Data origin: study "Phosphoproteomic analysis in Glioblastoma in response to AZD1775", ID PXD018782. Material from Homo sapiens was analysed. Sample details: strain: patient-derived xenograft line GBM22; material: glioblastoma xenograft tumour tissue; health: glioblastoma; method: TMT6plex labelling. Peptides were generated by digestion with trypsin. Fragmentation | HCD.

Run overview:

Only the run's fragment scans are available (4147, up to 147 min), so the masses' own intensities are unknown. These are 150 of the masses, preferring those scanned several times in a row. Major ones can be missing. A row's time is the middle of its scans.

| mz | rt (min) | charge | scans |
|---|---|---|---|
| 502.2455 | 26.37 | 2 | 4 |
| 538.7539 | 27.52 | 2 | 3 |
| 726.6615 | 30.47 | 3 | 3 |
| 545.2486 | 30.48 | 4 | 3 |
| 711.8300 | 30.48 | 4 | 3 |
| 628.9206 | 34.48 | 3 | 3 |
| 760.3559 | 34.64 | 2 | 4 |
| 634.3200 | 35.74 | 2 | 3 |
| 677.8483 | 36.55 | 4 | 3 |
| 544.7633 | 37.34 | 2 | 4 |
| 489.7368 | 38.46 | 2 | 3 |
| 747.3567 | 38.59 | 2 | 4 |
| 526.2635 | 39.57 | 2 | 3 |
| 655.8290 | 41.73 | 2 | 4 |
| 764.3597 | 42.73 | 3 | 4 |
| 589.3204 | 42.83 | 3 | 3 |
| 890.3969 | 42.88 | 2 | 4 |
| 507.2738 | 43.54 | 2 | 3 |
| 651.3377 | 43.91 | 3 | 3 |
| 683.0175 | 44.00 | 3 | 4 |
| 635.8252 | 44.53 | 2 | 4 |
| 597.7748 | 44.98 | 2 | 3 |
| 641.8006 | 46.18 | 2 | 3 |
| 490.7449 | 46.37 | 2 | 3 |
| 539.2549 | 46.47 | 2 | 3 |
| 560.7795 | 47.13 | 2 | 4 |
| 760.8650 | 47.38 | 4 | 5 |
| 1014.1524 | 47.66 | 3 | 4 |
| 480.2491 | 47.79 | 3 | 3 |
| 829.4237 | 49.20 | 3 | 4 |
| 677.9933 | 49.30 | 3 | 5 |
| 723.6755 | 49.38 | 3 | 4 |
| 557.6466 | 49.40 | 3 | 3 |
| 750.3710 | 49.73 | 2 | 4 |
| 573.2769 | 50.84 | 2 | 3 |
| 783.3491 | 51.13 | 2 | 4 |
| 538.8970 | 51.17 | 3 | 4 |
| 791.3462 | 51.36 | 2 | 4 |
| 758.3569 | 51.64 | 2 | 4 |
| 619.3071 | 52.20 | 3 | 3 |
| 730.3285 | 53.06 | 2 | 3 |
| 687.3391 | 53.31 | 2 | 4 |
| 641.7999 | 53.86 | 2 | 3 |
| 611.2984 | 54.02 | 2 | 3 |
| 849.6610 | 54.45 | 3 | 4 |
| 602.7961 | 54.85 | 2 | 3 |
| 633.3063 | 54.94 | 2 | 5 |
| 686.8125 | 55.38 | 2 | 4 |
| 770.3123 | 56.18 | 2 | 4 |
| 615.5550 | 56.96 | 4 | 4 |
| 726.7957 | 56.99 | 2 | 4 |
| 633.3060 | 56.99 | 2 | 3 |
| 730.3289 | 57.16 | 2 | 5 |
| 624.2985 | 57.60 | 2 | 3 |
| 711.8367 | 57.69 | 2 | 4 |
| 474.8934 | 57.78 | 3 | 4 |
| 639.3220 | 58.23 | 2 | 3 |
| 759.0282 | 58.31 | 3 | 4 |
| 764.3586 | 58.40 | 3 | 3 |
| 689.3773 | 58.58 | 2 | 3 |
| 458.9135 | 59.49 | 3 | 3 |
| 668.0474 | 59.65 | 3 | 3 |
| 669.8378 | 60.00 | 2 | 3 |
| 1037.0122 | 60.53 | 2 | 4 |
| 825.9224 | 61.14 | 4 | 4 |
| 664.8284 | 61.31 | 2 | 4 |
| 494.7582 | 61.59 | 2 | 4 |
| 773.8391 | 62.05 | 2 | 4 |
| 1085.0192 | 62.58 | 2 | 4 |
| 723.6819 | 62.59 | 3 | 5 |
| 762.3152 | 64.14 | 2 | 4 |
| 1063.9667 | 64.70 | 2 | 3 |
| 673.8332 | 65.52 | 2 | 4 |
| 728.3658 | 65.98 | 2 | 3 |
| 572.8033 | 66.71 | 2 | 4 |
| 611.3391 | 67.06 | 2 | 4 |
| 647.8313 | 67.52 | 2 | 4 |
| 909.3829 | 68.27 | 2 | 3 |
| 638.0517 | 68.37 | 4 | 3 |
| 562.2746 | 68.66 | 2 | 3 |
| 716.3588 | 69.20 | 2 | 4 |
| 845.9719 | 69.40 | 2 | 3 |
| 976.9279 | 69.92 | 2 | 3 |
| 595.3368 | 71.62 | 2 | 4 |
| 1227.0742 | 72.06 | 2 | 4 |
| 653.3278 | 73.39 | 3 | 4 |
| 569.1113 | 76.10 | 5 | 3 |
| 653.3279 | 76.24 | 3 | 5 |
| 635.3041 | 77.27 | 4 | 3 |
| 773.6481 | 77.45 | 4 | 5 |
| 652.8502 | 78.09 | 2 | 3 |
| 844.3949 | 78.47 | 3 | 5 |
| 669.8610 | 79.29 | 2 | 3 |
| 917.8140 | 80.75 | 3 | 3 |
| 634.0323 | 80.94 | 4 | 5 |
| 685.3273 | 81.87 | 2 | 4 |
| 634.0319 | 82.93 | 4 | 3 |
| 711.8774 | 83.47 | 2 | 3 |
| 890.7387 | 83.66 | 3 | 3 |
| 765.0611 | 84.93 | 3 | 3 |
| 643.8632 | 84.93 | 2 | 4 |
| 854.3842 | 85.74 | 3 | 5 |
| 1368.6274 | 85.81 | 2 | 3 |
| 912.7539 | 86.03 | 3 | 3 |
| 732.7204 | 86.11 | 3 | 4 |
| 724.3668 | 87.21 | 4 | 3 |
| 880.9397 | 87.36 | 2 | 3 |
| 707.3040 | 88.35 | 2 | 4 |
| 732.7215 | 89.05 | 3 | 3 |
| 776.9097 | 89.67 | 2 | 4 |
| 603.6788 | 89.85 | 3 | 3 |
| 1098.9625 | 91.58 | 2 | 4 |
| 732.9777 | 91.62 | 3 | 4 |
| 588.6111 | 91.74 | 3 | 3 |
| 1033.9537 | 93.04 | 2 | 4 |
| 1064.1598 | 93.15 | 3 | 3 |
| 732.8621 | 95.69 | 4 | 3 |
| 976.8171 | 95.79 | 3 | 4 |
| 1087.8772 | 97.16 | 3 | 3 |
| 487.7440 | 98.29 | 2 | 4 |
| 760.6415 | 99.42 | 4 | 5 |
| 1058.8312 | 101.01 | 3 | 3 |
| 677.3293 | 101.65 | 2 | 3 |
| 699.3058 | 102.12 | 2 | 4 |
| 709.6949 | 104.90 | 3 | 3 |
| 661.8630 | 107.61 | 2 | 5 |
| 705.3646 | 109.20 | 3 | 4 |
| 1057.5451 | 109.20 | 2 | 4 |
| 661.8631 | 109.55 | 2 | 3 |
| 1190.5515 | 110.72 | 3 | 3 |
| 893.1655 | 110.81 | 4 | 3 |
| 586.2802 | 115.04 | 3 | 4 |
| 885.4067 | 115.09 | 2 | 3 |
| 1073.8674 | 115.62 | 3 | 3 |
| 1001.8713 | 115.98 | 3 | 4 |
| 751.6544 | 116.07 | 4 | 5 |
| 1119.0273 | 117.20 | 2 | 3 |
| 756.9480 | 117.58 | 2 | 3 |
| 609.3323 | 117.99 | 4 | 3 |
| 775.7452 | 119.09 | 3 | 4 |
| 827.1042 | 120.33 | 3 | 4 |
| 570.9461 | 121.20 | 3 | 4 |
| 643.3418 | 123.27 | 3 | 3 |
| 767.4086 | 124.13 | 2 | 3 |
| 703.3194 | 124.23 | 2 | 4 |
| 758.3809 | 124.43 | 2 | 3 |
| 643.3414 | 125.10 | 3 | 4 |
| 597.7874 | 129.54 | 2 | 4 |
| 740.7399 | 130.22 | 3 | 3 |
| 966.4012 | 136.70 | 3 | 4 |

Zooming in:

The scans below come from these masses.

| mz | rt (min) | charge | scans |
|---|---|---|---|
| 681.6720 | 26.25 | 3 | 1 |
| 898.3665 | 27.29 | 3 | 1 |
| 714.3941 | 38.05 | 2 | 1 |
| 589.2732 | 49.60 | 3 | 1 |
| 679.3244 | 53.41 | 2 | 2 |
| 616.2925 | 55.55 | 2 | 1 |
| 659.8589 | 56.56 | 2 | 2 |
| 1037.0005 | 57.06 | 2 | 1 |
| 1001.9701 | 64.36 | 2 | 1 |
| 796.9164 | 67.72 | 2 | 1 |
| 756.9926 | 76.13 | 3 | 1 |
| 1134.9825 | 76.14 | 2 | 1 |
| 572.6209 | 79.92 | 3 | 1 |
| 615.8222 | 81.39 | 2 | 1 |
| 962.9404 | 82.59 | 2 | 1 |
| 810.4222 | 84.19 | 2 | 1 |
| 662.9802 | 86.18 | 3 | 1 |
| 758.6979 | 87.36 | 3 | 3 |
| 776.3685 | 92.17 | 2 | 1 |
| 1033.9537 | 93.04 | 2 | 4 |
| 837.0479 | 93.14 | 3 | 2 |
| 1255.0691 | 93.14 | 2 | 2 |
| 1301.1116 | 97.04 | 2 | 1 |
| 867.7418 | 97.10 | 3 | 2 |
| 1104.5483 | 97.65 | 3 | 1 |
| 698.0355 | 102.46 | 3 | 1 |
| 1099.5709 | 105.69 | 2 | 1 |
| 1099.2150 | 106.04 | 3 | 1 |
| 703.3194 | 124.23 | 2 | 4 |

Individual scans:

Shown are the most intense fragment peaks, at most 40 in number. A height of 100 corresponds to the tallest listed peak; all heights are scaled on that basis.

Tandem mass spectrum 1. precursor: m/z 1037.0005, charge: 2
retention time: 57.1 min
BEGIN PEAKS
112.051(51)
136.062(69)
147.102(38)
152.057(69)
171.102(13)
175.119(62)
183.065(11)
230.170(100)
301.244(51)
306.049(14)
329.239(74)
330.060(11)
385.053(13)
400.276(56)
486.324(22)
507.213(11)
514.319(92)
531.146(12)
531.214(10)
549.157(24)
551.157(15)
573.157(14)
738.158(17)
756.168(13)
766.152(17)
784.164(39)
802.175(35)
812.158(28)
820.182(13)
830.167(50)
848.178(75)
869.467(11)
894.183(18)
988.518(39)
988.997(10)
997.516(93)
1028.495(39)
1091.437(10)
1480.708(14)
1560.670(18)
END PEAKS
Assignments: 175.119 y1 | 230.170 intact tag | 301.244 a1 | 329.239 b1 | 400.276 b2 | 486.324 a3 | 514.319 b3 | 869.467 b7 | 1091.437 y8
Suggested sequence: [+229.1629]-VANPSGNLTETY[+79.9663]VQDR - 80%

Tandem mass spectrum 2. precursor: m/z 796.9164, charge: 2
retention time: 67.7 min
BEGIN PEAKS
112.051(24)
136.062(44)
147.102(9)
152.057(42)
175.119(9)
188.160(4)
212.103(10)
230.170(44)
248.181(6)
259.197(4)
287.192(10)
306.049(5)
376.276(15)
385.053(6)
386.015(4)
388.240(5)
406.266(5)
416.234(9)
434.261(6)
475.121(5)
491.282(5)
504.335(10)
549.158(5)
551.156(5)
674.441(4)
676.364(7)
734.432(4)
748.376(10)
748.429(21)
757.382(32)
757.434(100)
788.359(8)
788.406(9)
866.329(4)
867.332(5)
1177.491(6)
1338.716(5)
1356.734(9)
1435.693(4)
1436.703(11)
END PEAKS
Assignments: 230.170 intact tag | 259.197 a1 | 287.192 b1 | 376.276 y1 | 406.266 a2 | 434.261 b2 | 491.282 b3 | 504.335 y2 | 674.441 y4 | 676.364 b5 | 788.406 precursor-NH3²⁺
Suggested sequence: [+229.1629]-GFGGQY[+79.9663]GIQK[+229.1629] - 90%

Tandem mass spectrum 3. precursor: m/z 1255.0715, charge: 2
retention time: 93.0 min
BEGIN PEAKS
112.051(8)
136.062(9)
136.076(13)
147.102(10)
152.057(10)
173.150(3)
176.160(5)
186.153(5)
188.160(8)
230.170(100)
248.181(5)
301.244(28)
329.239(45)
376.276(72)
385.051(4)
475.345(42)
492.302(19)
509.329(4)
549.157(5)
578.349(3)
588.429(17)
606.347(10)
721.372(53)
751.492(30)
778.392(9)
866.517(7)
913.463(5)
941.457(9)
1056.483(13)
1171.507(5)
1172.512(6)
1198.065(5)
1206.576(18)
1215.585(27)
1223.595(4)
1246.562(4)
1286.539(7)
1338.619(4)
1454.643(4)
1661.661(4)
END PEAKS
Assignments: 136.076 imm Y | 230.170 intact tag | 301.244 a1 | 329.239 b1 | 376.276 y1 | 475.345 y2 | 492.302 b2 | 578.349 a3 | 588.429 y3 | 606.347 b3 | 721.372 b4 | 751.492 y4 | 778.392 b5 | 866.517 y5 | 913.463 a6 | 941.457 b6 | 1056.483 b7 | 1171.507 b8 | 1172.512 b8+i | 1206.576 y7-NH3 | 1223.595 y7 | 1246.562 precursor-NH3²⁺ | 1286.539 b9 | 1338.619 y8
Suggested sequence: [+229.1629]-VYNDGYDDDNY[+79.9663]DYIVK[+229.1629] - 99%

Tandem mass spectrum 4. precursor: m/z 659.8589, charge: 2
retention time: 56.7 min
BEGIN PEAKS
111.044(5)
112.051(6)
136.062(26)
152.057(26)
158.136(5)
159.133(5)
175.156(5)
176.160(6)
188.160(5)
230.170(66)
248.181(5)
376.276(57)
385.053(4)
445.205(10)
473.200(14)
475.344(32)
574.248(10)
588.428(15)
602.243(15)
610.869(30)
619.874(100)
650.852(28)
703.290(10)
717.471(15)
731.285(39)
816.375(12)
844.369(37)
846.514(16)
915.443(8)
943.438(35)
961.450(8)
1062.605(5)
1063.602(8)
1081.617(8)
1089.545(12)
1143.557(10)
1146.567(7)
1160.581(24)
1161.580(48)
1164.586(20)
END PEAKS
Assignments: no ion series assigned
Suggested sequence: no confident match

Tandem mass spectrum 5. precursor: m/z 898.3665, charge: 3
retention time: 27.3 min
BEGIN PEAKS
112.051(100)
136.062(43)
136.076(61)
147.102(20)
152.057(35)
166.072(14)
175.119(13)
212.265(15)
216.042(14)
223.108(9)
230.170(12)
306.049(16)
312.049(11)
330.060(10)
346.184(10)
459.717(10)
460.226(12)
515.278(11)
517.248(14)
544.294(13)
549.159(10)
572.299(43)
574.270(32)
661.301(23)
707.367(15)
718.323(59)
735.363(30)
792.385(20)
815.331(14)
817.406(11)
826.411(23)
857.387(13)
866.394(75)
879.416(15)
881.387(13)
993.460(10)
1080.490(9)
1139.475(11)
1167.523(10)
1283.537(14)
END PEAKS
Assignments: 136.076 imm Y | 175.119 y1 | 216.042 imm Y(ph) | 230.170 intact tag | 346.184 y4 | 460.226 y6 | 515.278 b5 | 517.248 y7 | 572.299 b6 | 574.270 y8 | 661.301 y9 | 707.367 a7 | 718.323 y10 | 735.363 b7 | 792.385 b8 | 879.416 b9 | 881.387 y11 | 993.460 b11 | 1080.490 b12 | 1139.475 y15 | 1167.523 b13 | 1283.537 y17
Suggested sequence: [+229.1629]-GGGGGGYGSGGSSY[+79.9663]GSGGGSYGSGGGGGGGR - 90%

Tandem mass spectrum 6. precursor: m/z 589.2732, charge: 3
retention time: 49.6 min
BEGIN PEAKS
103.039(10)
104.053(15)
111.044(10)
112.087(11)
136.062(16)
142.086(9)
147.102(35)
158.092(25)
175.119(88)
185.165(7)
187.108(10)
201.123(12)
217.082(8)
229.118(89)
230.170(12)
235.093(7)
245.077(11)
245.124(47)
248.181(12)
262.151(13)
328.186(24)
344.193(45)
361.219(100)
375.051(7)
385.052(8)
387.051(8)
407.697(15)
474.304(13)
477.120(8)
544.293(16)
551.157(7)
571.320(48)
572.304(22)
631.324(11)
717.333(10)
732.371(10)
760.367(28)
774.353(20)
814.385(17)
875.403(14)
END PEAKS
Assignments: 104.053 imm M | 112.087 imm R-NH3 | 158.092 y1-NH3 | 175.119 y1 | 230.170 intact tag | 474.304 y4 | 544.293 b3 | 631.324 b4 | 717.333 y5 | 732.371 a5 | 760.367 b5 | 774.353 y6 | 875.403 y7
Suggested sequence: [+229.1629]-QADSEMTGY[+79.9663]VVTR - 99%

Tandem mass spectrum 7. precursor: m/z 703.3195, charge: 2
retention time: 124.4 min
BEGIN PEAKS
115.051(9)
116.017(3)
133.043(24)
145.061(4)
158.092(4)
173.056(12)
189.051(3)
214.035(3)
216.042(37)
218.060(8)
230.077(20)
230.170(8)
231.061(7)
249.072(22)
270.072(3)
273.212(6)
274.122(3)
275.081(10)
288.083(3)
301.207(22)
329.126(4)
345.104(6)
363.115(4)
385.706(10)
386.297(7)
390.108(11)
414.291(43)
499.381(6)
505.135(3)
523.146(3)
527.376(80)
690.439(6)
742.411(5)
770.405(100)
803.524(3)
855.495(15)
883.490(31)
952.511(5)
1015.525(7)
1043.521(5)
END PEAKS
Assignments: 115.051 internal GG | 133.043 imm C(cam) | 145.061 internal GD-CO | 173.056 internal GD | 216.042 imm Y(ph) | 218.060 internal C[+57.0215]G | 230.077 internal GGD | 230.170 intact tag | 231.061 y2-H2O | 249.072 y2 | 273.212 a1 | 274.122 internal LC[+57.0215] | 275.081 internal C[+57.0215]GG | 288.083 y3-H2O | 301.207 b1 | 345.104 y4-H2O | 363.115 y4 | 386.297 a2 | 390.108 internal C[+57.0215]GGD | 414.291 b2 | 499.381 a3 | 505.135 y5-H2O | 523.146 y5 | 527.376 b3 | 742.411 a4 | 770.405 b4 | 855.495 a5 | 883.490 b5 | 1015.525 a6 | 1043.521 b6
Suggested sequence: [+229.1629]-ALLY[+79.9663]LC[+57.0215]GGDD - 99%

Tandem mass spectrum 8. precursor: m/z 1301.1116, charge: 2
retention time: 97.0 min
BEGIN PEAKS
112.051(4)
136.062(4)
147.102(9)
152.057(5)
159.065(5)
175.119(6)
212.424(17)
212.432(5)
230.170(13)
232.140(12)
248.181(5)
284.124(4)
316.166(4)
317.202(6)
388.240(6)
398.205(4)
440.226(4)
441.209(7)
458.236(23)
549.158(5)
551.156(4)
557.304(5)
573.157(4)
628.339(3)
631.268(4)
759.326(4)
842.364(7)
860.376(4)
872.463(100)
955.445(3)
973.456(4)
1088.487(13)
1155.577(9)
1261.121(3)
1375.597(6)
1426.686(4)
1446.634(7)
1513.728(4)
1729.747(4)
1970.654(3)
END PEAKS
Assignments: 175.119 y1 | 230.170 intact tag | 232.140 y2 | 284.124 internal PAD | 316.166 internal PFA | 317.202 b1 | 388.240 b2 | 440.226 y4-H2O | 441.209 y4-NH3 | 458.236 y4 | 557.304 y5 | 628.339 y6 | 631.268 b3 | 759.326 b4 | 842.364 b5-H2O | 860.376 b5 | 872.463 y8 | 955.445 b6-H2O | 973.456 b6 | 1088.487 b7 | 1155.577 y11 | 1375.597 b10 | 1426.686 y14 | 1446.634 b11 | 1513.728 y15 | 1729.747 b14
Suggested sequence: [+229.1629]-SAY[+79.9663]QTIDSAEAPADPFAVPEGR - 99%

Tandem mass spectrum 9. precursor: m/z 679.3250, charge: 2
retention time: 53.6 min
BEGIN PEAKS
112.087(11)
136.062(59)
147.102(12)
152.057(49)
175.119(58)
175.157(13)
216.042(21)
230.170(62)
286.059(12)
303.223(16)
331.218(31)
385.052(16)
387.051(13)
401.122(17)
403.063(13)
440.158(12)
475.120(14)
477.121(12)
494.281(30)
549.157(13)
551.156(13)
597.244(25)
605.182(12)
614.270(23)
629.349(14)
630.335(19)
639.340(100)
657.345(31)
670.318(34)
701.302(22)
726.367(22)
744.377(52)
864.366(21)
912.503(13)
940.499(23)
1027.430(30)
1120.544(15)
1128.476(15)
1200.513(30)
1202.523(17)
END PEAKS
Assignments: 112.087 imm R-NH3 | 175.119 y1 | 216.042 imm Y(ph) | 230.170 intact tag | 303.223 a1 | 331.218 b1 | 401.122 y2-NH3 | 440.158 internal PVY[+79.9663] | 494.281 b2 | 597.244 y4-NH3 | 614.270 y4 | 629.349 a3 | 630.335 precursor-H3PO4²⁺ | 639.340 b3-H2O | 657.345 b3 | 670.318 precursor-H2O²⁺ | 701.302 y5 | 726.367 b4-H2O | 744.377 b4 | 864.366 y6 | 912.503 a6 | 940.499 b6 | 1027.430 y7
Suggested sequence: [+229.1629]-TYYSPVY[+79.9663]R - 99%

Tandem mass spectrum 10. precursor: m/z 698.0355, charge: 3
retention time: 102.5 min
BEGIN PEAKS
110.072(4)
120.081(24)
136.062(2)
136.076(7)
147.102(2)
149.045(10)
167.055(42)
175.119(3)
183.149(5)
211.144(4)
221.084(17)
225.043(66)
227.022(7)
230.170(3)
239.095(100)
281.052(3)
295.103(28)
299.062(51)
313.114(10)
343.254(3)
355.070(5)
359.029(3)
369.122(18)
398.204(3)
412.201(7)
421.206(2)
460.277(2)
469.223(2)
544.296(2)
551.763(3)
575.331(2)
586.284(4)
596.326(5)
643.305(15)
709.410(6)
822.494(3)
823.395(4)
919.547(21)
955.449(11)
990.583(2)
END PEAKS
Assignments: 110.072 imm H | 120.081 imm F | 136.076 imm Y | 175.119 y1 | 230.170 intact tag | 343.254 b1 | 460.277 y8²⁺ | 575.331 internal PIINH | 586.284 b2 | 596.326 y5 | 643.305 b3 | 709.410 y6 | 822.494 y7 | 823.395 b5-H2O | 919.547 y8 | 955.449 b6 | 990.583 y9
Suggested sequence: [+229.1629]-LY[+79.9663]GPTNFAPIINHVAR - 99%

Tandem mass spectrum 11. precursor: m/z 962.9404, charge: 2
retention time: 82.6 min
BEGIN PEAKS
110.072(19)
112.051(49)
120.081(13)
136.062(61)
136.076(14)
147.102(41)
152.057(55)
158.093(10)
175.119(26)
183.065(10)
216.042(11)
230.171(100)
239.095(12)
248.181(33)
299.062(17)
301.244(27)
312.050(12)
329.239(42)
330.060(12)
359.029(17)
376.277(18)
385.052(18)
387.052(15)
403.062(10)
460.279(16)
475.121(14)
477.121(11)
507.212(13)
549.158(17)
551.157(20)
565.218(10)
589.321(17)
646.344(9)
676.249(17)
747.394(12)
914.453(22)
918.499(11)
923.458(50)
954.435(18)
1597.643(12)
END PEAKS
Assignments: 120.081 imm F | 136.076 imm Y | 158.093 y1-NH3 | 175.119 y1 | 216.042 imm Y(ph) | 230.171 intact tag | 301.244 a1 | 329.239 b1 | 460.279 b2 | 565.218 y3 | 589.321 b3 | 646.344 b4 | 676.249 y4-H2O | 747.394 b5 | 954.435 precursor-NH3²⁺
Suggested sequence: [+229.1629]-VMEGTVAAQDEFY[+79.9663]R - 99%

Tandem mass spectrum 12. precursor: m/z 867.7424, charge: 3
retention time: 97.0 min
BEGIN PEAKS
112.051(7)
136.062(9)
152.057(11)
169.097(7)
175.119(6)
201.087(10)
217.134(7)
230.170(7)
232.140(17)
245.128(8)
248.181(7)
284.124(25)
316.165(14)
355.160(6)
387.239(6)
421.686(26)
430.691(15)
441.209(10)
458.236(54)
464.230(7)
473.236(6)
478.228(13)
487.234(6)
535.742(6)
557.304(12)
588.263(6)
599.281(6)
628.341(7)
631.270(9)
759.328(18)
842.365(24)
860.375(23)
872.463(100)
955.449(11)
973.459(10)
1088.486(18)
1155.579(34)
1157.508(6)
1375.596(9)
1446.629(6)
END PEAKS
Same neutral mass as scan 8, at another charge and at about the same time. Recurring here: scan 8's b11, y1, y2, y4, y5, y6, y8 and y11.
Assignments: 169.097 internal AP | 175.119 y1 | 201.087 internal AE | 217.134 internal PF-CO | 230.170 intact tag | 232.140 y2 | 245.128 internal PF | 284.124 internal PAD | 316.165 internal PFA | 355.160 internal APAD | 441.209 y4-NH3 | 458.236 y4 | 557.304 y5 | 599.281 internal PADPFA | 628.341 y6 | 631.270 b3 | 759.328 b4 | 842.365 b5-H2O | 860.375 b5 | 872.463 y8 | 955.449 b6-H2O | 973.459 b6 | 1088.486 b7 | 1155.579 y11 | 1157.508 b8-H2O | 1375.596 b10 | 1446.629 b11
Suggested sequence: [+229.1629]-SAY[+79.9663]QTIDSAEAPADPFAVPEGR - 99%

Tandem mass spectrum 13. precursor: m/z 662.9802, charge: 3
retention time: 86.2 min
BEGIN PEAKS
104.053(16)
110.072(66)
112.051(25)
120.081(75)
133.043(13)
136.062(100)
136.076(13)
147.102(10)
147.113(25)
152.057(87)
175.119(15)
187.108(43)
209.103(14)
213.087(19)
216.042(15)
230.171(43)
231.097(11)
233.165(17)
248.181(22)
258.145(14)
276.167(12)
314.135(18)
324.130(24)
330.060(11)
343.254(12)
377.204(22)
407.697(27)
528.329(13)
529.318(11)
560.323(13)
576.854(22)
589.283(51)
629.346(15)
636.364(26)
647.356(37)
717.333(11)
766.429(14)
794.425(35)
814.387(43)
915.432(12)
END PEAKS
Assignments: 104.053 imm M | 120.081 imm F | 136.076 imm Y | 175.119 y1 | 216.042 imm Y(ph) | 230.171 intact tag | 276.167 y2 | 407.697 y6²⁺ | 560.323 b4 | 629.346 b5-H2O | 647.356 b5 | 717.333 y5 | 766.429 a6 | 794.425 b6 | 814.387 y6 | 915.432 y7
Suggested sequence: [+229.1629]-TAGTSFMM[+15.9949]TPY[+79.9663]VVTR - 99%

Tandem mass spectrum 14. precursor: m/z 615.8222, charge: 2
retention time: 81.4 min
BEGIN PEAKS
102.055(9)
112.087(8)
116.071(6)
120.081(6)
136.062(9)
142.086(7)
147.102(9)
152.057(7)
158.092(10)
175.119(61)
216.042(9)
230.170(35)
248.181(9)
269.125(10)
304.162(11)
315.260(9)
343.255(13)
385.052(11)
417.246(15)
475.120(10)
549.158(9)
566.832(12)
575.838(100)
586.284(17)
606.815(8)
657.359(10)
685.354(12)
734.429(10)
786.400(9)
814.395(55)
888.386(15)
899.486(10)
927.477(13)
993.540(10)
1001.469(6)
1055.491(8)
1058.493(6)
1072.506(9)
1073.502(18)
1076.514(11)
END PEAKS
Assignments: 102.055 imm E | 112.087 imm R-NH3 | 158.092 y1-NH3 | 175.119 y1 | 216.042 imm Y(ph) | 230.170 intact tag | 304.162 y2 | 315.260 a1 | 343.255 b1 | 417.246 y3 | 566.832 precursor-H3PO4²⁺ | 586.284 b2 | 606.815 precursor-H2O²⁺ | 657.359 a3 | 685.354 b3 | 786.400 a4 | 814.395 b4 | 888.386 y6 | 899.486 a5 | 927.477 b5
Suggested sequence: [+229.1629]-IY[+79.9663]VEIER - 99%

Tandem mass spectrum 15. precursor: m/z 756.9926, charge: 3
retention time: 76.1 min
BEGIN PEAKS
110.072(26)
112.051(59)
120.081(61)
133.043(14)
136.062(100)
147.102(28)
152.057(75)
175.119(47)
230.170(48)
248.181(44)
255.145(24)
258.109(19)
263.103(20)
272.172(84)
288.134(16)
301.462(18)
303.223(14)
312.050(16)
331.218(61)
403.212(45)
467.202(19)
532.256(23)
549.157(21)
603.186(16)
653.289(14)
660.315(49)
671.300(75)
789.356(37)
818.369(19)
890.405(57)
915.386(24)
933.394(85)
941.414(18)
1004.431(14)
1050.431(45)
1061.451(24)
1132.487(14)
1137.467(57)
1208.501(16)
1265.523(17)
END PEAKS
Assignments: 120.081 imm F | 133.043 imm C(cam) | 175.119 y1 | 230.170 intact tag | 255.145 y2-NH3 | 258.109 internal EQ | 263.103 internal FD | 272.172 y2 | 303.223 a1 | 331.218 b1 | 403.212 y3 | 532.256 y4 | 603.186 internal PY[+79.9663]FD | 653.289 b3-H2O | 660.315 y5 | 671.300 b3 | 789.356 y6 | 818.369 b4 | 890.405 y7 | 915.386 b5-H2O | 933.394 b5 | 1004.431 b6 | 1050.431 y8 | 1061.451 b7 | 1132.487 b8 | 1137.467 y9 | 1208.501 y10 | 1265.523 y11
Suggested sequence: [+229.1629]-TPY[+79.9663]FDAGASC[+57.0215]TEQEMPR - 99%

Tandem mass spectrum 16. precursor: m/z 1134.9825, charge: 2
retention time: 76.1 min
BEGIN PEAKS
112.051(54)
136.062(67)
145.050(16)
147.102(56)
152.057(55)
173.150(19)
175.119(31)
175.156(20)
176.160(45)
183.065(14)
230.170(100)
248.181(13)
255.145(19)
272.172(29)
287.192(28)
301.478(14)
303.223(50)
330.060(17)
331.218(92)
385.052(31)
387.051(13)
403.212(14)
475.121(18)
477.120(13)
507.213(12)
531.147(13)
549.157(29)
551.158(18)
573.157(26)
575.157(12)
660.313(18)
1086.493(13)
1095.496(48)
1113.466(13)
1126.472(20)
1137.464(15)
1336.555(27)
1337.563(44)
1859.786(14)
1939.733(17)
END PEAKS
Same neutral mass as scan 15, in a different charge state and at about the same time. The peaks in common include that scan's b1, y1, y2, y3, y5 and y9.
Assignments: 175.119 y1 | 230.170 intact tag | 255.145 y2-NH3 | 272.172 y2 | 303.223 a1 | 331.218 b1 | 403.212 y3 | 660.313 y5 | 1126.472 precursor-NH3²⁺ | 1137.464 y9 | 1336.555 y12
Suggested sequence: [+229.1629]-TPY[+79.9663]FDAGASC[+57.0215]TEQEMPR - 90%

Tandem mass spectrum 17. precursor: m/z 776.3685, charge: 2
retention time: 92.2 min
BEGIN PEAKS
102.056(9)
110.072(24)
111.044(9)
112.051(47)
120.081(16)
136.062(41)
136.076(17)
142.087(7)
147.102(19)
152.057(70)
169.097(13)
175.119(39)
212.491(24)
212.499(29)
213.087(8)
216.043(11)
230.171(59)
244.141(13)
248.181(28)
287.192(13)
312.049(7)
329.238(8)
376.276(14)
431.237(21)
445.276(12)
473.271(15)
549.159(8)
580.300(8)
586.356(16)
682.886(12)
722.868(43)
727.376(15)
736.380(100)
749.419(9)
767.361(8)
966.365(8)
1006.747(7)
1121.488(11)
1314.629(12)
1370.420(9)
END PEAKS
Assignments: 102.056 imm E | 136.076 imm Y | 175.119 y1 | 216.043 imm Y(ph) | 230.171 intact tag | 287.192 b1 | 431.237 y4 | 445.276 a2 | 473.271 b2 | 586.356 b3 | 727.376 precursor-H3PO4²⁺ | 749.419 b4 | 767.361 precursor-H2O²⁺ | 966.365 y7 | 1121.488 b6
Suggested sequence: [+229.1629]-GWLYY[+79.9663]EAGQR - 95%

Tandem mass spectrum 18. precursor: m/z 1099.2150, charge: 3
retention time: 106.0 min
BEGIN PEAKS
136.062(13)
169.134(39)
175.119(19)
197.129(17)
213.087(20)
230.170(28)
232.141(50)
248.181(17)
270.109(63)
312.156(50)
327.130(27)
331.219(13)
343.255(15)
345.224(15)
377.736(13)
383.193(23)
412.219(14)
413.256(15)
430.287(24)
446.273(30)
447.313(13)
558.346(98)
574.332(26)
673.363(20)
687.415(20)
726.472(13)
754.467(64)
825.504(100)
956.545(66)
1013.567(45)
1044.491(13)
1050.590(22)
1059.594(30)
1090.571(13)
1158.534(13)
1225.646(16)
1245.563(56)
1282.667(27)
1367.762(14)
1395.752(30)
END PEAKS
Assignments: 169.134 internal PV-CO | 175.119 y1 | 197.129 internal PV | 213.087 internal PD | 230.170 intact tag | 232.141 y2 | 270.109 internal GPD | 312.156 internal PVD | 327.130 internal GPDG | 331.219 b1 | 345.224 y3 | 383.193 internal PDGL | 430.287 b2 | 446.273 y4 | 558.346 b3 | 574.332 y5 | 687.415 y6 | 726.472 a5 | 754.467 b5 | 825.504 b6 | 956.545 b7 | 1013.567 b8 | 1044.491 y8 | 1158.534 y9 | 1225.646 b10 | 1245.563 y10 | 1282.667 b11 | 1367.762 a12 | 1395.752 b12
Suggested sequence: [+229.1629]-TVQPVAMGPDGLPVDASSVSNNY[+79.9663]IQTLGR - 99%

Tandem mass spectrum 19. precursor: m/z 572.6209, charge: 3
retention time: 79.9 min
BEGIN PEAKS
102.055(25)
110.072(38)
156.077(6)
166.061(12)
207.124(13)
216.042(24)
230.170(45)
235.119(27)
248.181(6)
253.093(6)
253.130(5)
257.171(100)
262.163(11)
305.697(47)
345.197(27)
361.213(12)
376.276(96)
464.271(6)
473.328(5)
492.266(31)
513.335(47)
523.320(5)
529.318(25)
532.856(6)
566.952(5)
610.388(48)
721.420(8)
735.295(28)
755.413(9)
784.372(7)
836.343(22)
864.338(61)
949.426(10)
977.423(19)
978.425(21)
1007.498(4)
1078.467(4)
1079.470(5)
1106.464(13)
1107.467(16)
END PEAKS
Assignments: 102.055 imm E | 110.072 imm H | 207.124 internal PH-CO | 216.042 imm Y(ph) | 230.170 intact tag | 235.119 internal PH | 257.171 y2²⁺ | 305.697 y3²⁺ | 345.197 b1 | 361.213 y4-H2O²⁺ | 376.276 y1 | 464.271 a2 | 492.266 b2 | 513.335 y2 | 610.388 y3 | 721.420 y4-H2O | 735.295 b3 | 836.343 a4 | 864.338 b4 | 949.426 a5 | 977.423 b5 | 978.425 b5+i | 1078.467 a6 | 1079.470 a6+i | 1106.464 b6 | 1107.467 b6+i
Suggested sequence: [+229.1629]-DFY[+79.9663]ELEPHK[+229.1629] - 99%

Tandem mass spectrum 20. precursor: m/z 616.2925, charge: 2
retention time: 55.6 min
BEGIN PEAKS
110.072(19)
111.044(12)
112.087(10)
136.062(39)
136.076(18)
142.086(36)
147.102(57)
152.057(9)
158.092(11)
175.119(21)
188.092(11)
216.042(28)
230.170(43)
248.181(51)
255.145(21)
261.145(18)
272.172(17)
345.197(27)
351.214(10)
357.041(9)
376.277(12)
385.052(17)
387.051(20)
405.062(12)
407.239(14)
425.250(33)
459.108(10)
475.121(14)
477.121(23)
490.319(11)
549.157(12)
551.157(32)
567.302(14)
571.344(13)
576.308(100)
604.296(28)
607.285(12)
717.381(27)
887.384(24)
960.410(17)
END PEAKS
Assignments: 112.087 imm R-NH3 | 136.076 imm Y | 158.092 y1-NH3 | 175.119 y1 | 216.042 imm Y(ph) | 230.170 intact tag | 255.145 y2-NH3 | 272.172 y2 | 345.197 b1 | 567.302 precursor-H3PO4²⁺ | 604.296 b3 | 607.285 precursor-H2O²⁺ | 717.381 b4 | 887.384 y6 | 960.410 b5
Suggested sequence: [+229.1629]-DVC[+57.0215]LY[+79.9663]PR - 99%

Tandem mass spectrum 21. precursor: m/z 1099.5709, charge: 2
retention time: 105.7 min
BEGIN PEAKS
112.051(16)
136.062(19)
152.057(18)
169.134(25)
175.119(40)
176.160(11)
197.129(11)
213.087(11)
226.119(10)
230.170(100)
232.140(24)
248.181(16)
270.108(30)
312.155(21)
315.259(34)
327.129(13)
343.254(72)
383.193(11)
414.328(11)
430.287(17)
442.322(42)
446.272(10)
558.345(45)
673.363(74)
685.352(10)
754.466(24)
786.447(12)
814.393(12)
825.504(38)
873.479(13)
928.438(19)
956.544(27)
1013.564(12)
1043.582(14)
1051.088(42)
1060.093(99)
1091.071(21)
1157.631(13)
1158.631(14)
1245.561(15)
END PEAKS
Assignments: 175.119 y1 | 230.170 intact tag | 315.259 a1 | 343.254 b1 | 414.328 a2 | 442.322 b2 | 673.363 y7 | 685.352 b3 | 786.447 y8 | 814.393 b4 | 873.479 y9 | 928.438 b5 | 1043.582 y11 | 1091.071 precursor-NH3²⁺ | 1157.631 y12 | 1158.631 y12+i
Suggested sequence: [+229.1629]-LVY[+79.9663]ENINGLSIPSASGVR - 90%

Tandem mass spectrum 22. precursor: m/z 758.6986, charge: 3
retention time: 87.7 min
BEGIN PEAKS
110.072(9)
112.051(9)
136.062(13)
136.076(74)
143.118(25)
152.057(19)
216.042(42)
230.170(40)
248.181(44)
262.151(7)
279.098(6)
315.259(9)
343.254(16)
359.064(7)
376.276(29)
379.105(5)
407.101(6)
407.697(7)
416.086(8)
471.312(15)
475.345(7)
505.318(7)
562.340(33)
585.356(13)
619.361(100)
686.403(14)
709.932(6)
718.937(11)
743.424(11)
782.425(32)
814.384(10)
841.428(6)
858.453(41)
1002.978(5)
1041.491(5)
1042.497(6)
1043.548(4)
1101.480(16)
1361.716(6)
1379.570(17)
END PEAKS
Assignments: 136.076 imm Y | 216.042 imm Y(ph) | 230.170 intact tag | 279.098 internal YD | 315.259 a1 | 343.254 b1 | 359.064 internal DY[+79.9663] | 376.276 y1 | 379.105 internal Y[+79.9663]Y-CO | 407.101 internal Y[+79.9663]Y | 416.086 internal GDY[+79.9663] | 471.312 b2 | 505.318 y2 | 562.340 y3 | 585.356 b3 | 619.361 y4 | 686.403 b4 | 743.424 b5 | 782.425 y5 | 841.428 b6-NH3 | 858.453 b6 | 1101.480 b7 | 1379.570 b9
Suggested sequence: [+229.1629]-IQNTGDY[+79.9663]YDLYGGEK[+229.1629] - 95%

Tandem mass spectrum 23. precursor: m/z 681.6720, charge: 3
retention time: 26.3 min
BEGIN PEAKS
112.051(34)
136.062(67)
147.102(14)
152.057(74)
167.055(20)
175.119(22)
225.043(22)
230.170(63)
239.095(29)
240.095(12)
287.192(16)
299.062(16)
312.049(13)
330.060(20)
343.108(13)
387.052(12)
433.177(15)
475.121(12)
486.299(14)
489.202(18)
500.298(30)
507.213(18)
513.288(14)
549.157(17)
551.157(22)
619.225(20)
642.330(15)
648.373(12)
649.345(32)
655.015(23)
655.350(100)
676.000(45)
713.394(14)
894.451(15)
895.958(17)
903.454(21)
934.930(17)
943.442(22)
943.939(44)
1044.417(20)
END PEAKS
Assignments: 175.119 y1 | 230.170 intact tag | 287.192 b1 | 500.298 b5²⁺ | 513.288 b3 | 619.225 y4 | 642.330 b4 | 648.373 b8²⁺ | 676.000 precursor-NH3³⁺ | 1044.417 y8
Suggested sequence: [+229.1629]-GPEEK[+229.1629]PAQESNY[+79.9663]R - 98%

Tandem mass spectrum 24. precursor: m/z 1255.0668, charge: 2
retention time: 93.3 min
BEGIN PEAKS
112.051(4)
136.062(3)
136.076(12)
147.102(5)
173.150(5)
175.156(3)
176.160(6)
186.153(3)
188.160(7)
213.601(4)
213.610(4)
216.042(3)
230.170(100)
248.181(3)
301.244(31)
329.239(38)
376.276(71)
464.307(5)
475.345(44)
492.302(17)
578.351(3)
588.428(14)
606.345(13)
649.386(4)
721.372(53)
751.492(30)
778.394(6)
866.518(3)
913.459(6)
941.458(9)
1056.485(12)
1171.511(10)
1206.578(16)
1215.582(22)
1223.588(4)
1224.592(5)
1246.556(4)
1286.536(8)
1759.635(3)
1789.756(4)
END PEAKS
The same precursor as scan 3 and at about the same time. Shared peaks include that scan's b8, b9, y1, y2, y3, y4, y5 and y7.
Assignments: 136.076 imm Y | 216.042 imm Y(ph) | 230.170 intact tag | 301.244 a1 | 329.239 b1 | 376.276 y1 | 464.307 a2 | 475.345 y2 | 492.302 b2 | 578.351 a3 | 588.428 y3 | 606.345 b3 | 721.372 b4 | 751.492 y4 | 778.394 b5 | 866.518 y5 | 913.459 a6 | 941.458 b6 | 1056.485 b7 | 1171.511 b8 | 1223.588 y7 | 1224.592 y7+i | 1246.556 precursor-NH3²⁺ | 1286.536 b9
Suggested sequence: [+229.1629]-VYNDGYDDDNY[+79.9663]DYIVK[+229.1629] - 99%

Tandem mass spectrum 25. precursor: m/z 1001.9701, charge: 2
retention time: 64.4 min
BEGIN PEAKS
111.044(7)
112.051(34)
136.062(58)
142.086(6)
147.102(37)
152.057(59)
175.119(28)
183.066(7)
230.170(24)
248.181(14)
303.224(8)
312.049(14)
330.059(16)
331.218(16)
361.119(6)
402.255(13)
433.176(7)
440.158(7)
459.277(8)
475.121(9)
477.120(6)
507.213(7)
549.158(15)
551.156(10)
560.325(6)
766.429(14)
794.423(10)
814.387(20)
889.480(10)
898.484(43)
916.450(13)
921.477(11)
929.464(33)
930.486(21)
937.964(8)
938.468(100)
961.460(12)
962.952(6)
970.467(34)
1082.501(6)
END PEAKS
Against scan 13, this peptide measures about 16.01 Da heavier. Shared peaks include scan 13's b4, b6, y1 and y6.
Assignments: 175.119 y1 | 230.170 intact tag | 303.224 a1 | 331.218 b1 | 402.255 b2 | 459.277 b3 | 560.325 b4 | 766.429 a6 | 794.423 b6 | 814.387 y6
Suggested sequence: [+229.1629]-TAGTSFM[+15.9949]M[+15.9949]TPY[+79.9663]VVTR - 85%

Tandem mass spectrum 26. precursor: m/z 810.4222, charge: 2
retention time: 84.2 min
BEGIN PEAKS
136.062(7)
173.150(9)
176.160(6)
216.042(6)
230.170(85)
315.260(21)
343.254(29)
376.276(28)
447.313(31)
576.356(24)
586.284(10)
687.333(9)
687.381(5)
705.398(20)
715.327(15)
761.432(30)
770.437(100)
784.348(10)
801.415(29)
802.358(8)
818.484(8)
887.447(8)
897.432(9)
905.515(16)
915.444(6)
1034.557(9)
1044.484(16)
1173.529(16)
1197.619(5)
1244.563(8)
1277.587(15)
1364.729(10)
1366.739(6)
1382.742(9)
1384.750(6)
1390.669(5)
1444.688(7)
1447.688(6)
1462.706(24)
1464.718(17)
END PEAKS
Assignments: 216.042 imm Y(ph) | 230.170 intact tag | 315.260 a1 | 343.254 b1 | 376.276 y1 | 447.313 y2 | 576.356 y3 | 586.284 b2 | 687.333 a3 | 705.398 y4 | 715.327 b3 | 761.432 precursor-H3PO4²⁺ | 784.348 b4-H2O | 801.415 precursor-H2O²⁺ | 802.358 b4 | 818.484 y5 | 887.447 a5 | 897.432 b5-H2O | 905.515 y6 | 915.444 b5 | 1034.557 y7 | 1044.484 b6 | 1173.529 b7 | 1244.563 b8 | 1277.587 y8
Suggested sequence: [+229.1629]-IY[+79.9663]ESIEEAK[+229.1629] - 99%

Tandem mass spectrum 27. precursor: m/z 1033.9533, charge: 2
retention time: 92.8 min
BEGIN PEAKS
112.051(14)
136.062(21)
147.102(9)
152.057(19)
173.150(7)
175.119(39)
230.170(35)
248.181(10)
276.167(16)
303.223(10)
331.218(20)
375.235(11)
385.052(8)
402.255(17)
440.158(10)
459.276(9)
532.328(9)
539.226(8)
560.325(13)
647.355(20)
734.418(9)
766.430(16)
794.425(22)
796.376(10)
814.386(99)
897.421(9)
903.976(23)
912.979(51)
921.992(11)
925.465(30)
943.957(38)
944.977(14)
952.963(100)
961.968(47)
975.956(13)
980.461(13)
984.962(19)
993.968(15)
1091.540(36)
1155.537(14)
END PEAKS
Relative to scan 25, the neutral mass is about 63.97 Da heavier. Shared peaks include that scan's b1, b2, b3, b4, b6, y1 and y6.
Assignments: 175.119 y1 | 230.170 intact tag | 276.167 y2 | 303.223 a1 | 331.218 b1 | 375.235 y3 | 402.255 b2 | 440.158 internal PY[+79.9663]V | 459.276 b3 | 532.328 a4 | 539.226 internal PY[+79.9663]VV | 560.325 b4 | 647.355 b5 | 766.430 a6 | 794.425 b6 | 796.376 y6-H2O | 814.386 y6 | 897.421 y7-H3PO4 | 925.465 b7 | 984.962 precursor-H3PO4²⁺ | 1155.537 b9-H3PO4
Suggested sequence: [+229.1629]-TAGTSFMM[+15.9949]T[+79.9663]PY[+79.9663]VVTR - 90% / [+229.1629]-TAGTSFM[+15.9949]MT[+79.9663]PY[+79.9663]VVTR - 10%
The peaks do not settle the modification site.

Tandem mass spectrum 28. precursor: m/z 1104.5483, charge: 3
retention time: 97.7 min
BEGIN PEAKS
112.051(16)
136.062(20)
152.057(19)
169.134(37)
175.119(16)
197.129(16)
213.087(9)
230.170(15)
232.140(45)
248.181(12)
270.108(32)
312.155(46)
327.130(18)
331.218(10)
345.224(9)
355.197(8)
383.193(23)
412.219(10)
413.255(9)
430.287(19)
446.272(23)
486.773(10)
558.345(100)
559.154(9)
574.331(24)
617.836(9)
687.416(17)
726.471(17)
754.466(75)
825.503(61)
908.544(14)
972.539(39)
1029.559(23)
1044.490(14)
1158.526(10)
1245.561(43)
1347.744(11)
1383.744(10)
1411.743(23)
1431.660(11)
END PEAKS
Against scan 18, this peptide measures about 16.00 Da heavier. Recurring here: scan 18's y2, y3, y4, y5, y6, y8, y9 and y10. Moved by the same mass: scan 18's b7 to 972.539, b8 to 1029.559, b12 to 1411.743.
Assignments: 169.134 internal PV-CO | 175.119 y1 | 197.129 internal PV | 213.087 internal PD | 230.170 intact tag | 232.140 y2 | 270.108 internal GPD | 312.155 internal PVD | 327.130 internal GPDG | 331.218 b1 | 345.224 y3 | 383.193 internal PDGL | 430.287 b2 | 446.272 y4 | 558.345 b3 | 559.154 internal SNNY[+79.9663] | 574.331 y5 | 687.416 y6 | 726.471 a5 | 754.466 b5 | 825.503 b6 | 908.544 b7-CH4SO | 972.539 b7 | 1029.559 b8 | 1044.490 y8 | 1158.526 y9 | 1245.561 y10 | 1347.744 b12-CH4SO | 1383.744 a12 | 1411.743 b12 | 1431.660 y12
Suggested sequence: [+229.1629]-TVQPVAM[+15.9949]GPDGLPVDASSVSNNY[+79.9663]IQTLGR - 99%

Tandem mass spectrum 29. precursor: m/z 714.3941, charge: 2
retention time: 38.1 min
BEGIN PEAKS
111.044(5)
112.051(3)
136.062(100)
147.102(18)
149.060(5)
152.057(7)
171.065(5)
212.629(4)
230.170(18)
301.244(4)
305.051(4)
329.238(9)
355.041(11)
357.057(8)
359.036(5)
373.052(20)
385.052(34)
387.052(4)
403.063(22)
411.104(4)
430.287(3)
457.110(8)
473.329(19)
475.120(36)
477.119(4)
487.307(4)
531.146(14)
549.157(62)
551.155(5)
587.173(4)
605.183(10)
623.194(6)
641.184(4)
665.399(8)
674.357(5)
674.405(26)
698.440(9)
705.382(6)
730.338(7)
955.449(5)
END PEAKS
Assignments: 230.170 intact tag | 301.244 a1 | 329.238 b1 | 430.287 b2 | 473.329 y2 | 487.307 b3 | 665.399 precursor-H3PO4²⁺ | 698.440 y4 | 705.382 precursor-H2O²⁺ | 730.338 b4 | 955.449 b6
Suggested sequence: [+229.1629]-VTGY[+79.9663]PQPK[+229.1629] - 90%

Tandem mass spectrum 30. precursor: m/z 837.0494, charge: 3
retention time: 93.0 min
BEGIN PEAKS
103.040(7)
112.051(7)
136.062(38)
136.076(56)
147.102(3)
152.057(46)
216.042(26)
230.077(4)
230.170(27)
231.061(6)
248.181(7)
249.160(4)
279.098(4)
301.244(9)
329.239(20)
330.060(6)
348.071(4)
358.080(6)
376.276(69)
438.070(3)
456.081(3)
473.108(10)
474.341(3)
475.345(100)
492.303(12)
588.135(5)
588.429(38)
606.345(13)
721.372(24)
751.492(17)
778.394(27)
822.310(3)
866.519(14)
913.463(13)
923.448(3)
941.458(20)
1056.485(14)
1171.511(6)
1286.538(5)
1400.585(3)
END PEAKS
The same neutral mass as scan 3, at another charge and at about the same time. The peaks in common include that scan's b7, b8, b9, y1, y2, y3, y4 and y5.
Assignments: 136.076 imm Y | 216.042 imm Y(ph) | 230.077 internal ND | 230.170 intact tag | 231.061 internal DD | 279.098 internal YD | 301.244 a1 | 329.239 b1 | 358.080 internal NY[+79.9663] | 376.276 y1 | 473.108 internal DNY[+79.9663] | 475.345 y2 | 492.303 b2 | 588.135 internal DDNY[+79.9663] | 588.429 y3 | 606.345 b3 | 721.372 b4 | 751.492 y4 | 778.394 b5 | 866.519 y5 | 913.463 a6 | 923.448 b6-H2O | 941.458 b6 | 1056.485 b7 | 1171.511 b8 | 1286.538 b9 | 1400.585 b10
Suggested sequence: [+229.1629]-VYNDGYDDDNY[+79.9663]DYIVK[+229.1629] - 99%

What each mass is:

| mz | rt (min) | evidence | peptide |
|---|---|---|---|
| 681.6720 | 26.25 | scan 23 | [+229.1629]-GPEEK[+229.1629]PAQESNY[+79.9663]R |
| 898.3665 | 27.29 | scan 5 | [+229.1629]-GGGGGGYGSGGSSY[+79.9663]GSGGGSYGSGGGGGGGR |
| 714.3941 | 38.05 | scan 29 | [+229.1629]-VTGY[+79.9663]PQPK[+229.1629] |
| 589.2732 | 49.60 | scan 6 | [+229.1629]-QADSEMTGY[+79.9663]VVTR |
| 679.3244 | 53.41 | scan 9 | [+229.1629]-TYYSPVY[+79.9663]R |
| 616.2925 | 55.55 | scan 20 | [+229.1629]-DVC[+57.0215]LY[+79.9663]PR |
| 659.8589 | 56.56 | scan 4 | unassigned |
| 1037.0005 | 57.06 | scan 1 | [+229.1629]-VANPSGNLTETY[+79.9663]VQDR (uncertain) |
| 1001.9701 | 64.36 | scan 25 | [+229.1629]-TAGTSFM[+15.9949]M[+15.9949]TPY[+79.9663]VVTR |
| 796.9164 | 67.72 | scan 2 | [+229.1629]-GFGGQY[+79.9663]GIQK[+229.1629] |
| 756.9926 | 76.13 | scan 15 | [+229.1629]-TPY[+79.9663]FDAGASC[+57.0215]TEQEMPR |
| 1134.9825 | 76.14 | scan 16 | [+229.1629]-TPY[+79.9663]FDAGASC[+57.0215]TEQEMPR |
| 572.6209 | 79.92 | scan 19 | [+229.1629]-DFY[+79.9663]ELEPHK[+229.1629] |
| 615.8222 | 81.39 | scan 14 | [+229.1629]-IY[+79.9663]VEIER |
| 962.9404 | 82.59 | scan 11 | [+229.1629]-VMEGTVAAQDEFY[+79.9663]R |
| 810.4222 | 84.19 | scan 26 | [+229.1629]-IY[+79.9663]ESIEEAK[+229.1629] |
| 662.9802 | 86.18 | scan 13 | [+229.1629]-TAGTSFMM[+15.9949]TPY[+79.9663]VVTR |
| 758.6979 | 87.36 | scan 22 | [+229.1629]-IQNTGDY[+79.9663]YDLYGGEK[+229.1629] |
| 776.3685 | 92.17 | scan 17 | [+229.1629]-GWLYY[+79.9663]EAGQR |
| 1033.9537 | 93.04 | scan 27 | [+229.1629]-TAGTSFMM[+15.9949]T[+79.9663]PY[+79.9663]VVTR (site uncertain) |
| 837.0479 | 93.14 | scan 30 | [+229.1629]-VYNDGYDDDNY[+79.9663]DYIVK[+229.1629] |
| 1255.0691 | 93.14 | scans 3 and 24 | [+229.1629]-VYNDGYDDDNY[+79.9663]DYIVK[+229.1629] |
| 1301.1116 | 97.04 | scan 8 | [+229.1629]-SAY[+79.9663]QTIDSAEAPADPFAVPEGR |
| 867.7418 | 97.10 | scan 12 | [+229.1629]-SAY[+79.9663]QTIDSAEAPADPFAVPEGR |
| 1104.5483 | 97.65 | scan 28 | [+229.1629]-TVQPVAM[+15.9949]GPDGLPVDASSVSNNY[+79.9663]IQTLGR |
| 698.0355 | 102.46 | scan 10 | [+229.1629]-LY[+79.9663]GPTNFAPIINHVAR |
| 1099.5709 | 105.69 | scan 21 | [+229.1629]-LVY[+79.9663]ENINGLSIPSASGVR |
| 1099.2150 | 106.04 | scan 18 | [+229.1629]-TVQPVAMGPDGLPVDASSVSNNY[+79.9663]IQTLGR |
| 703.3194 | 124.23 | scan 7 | [+229.1629]-ALLY[+79.9663]LC[+57.0215]GGDD |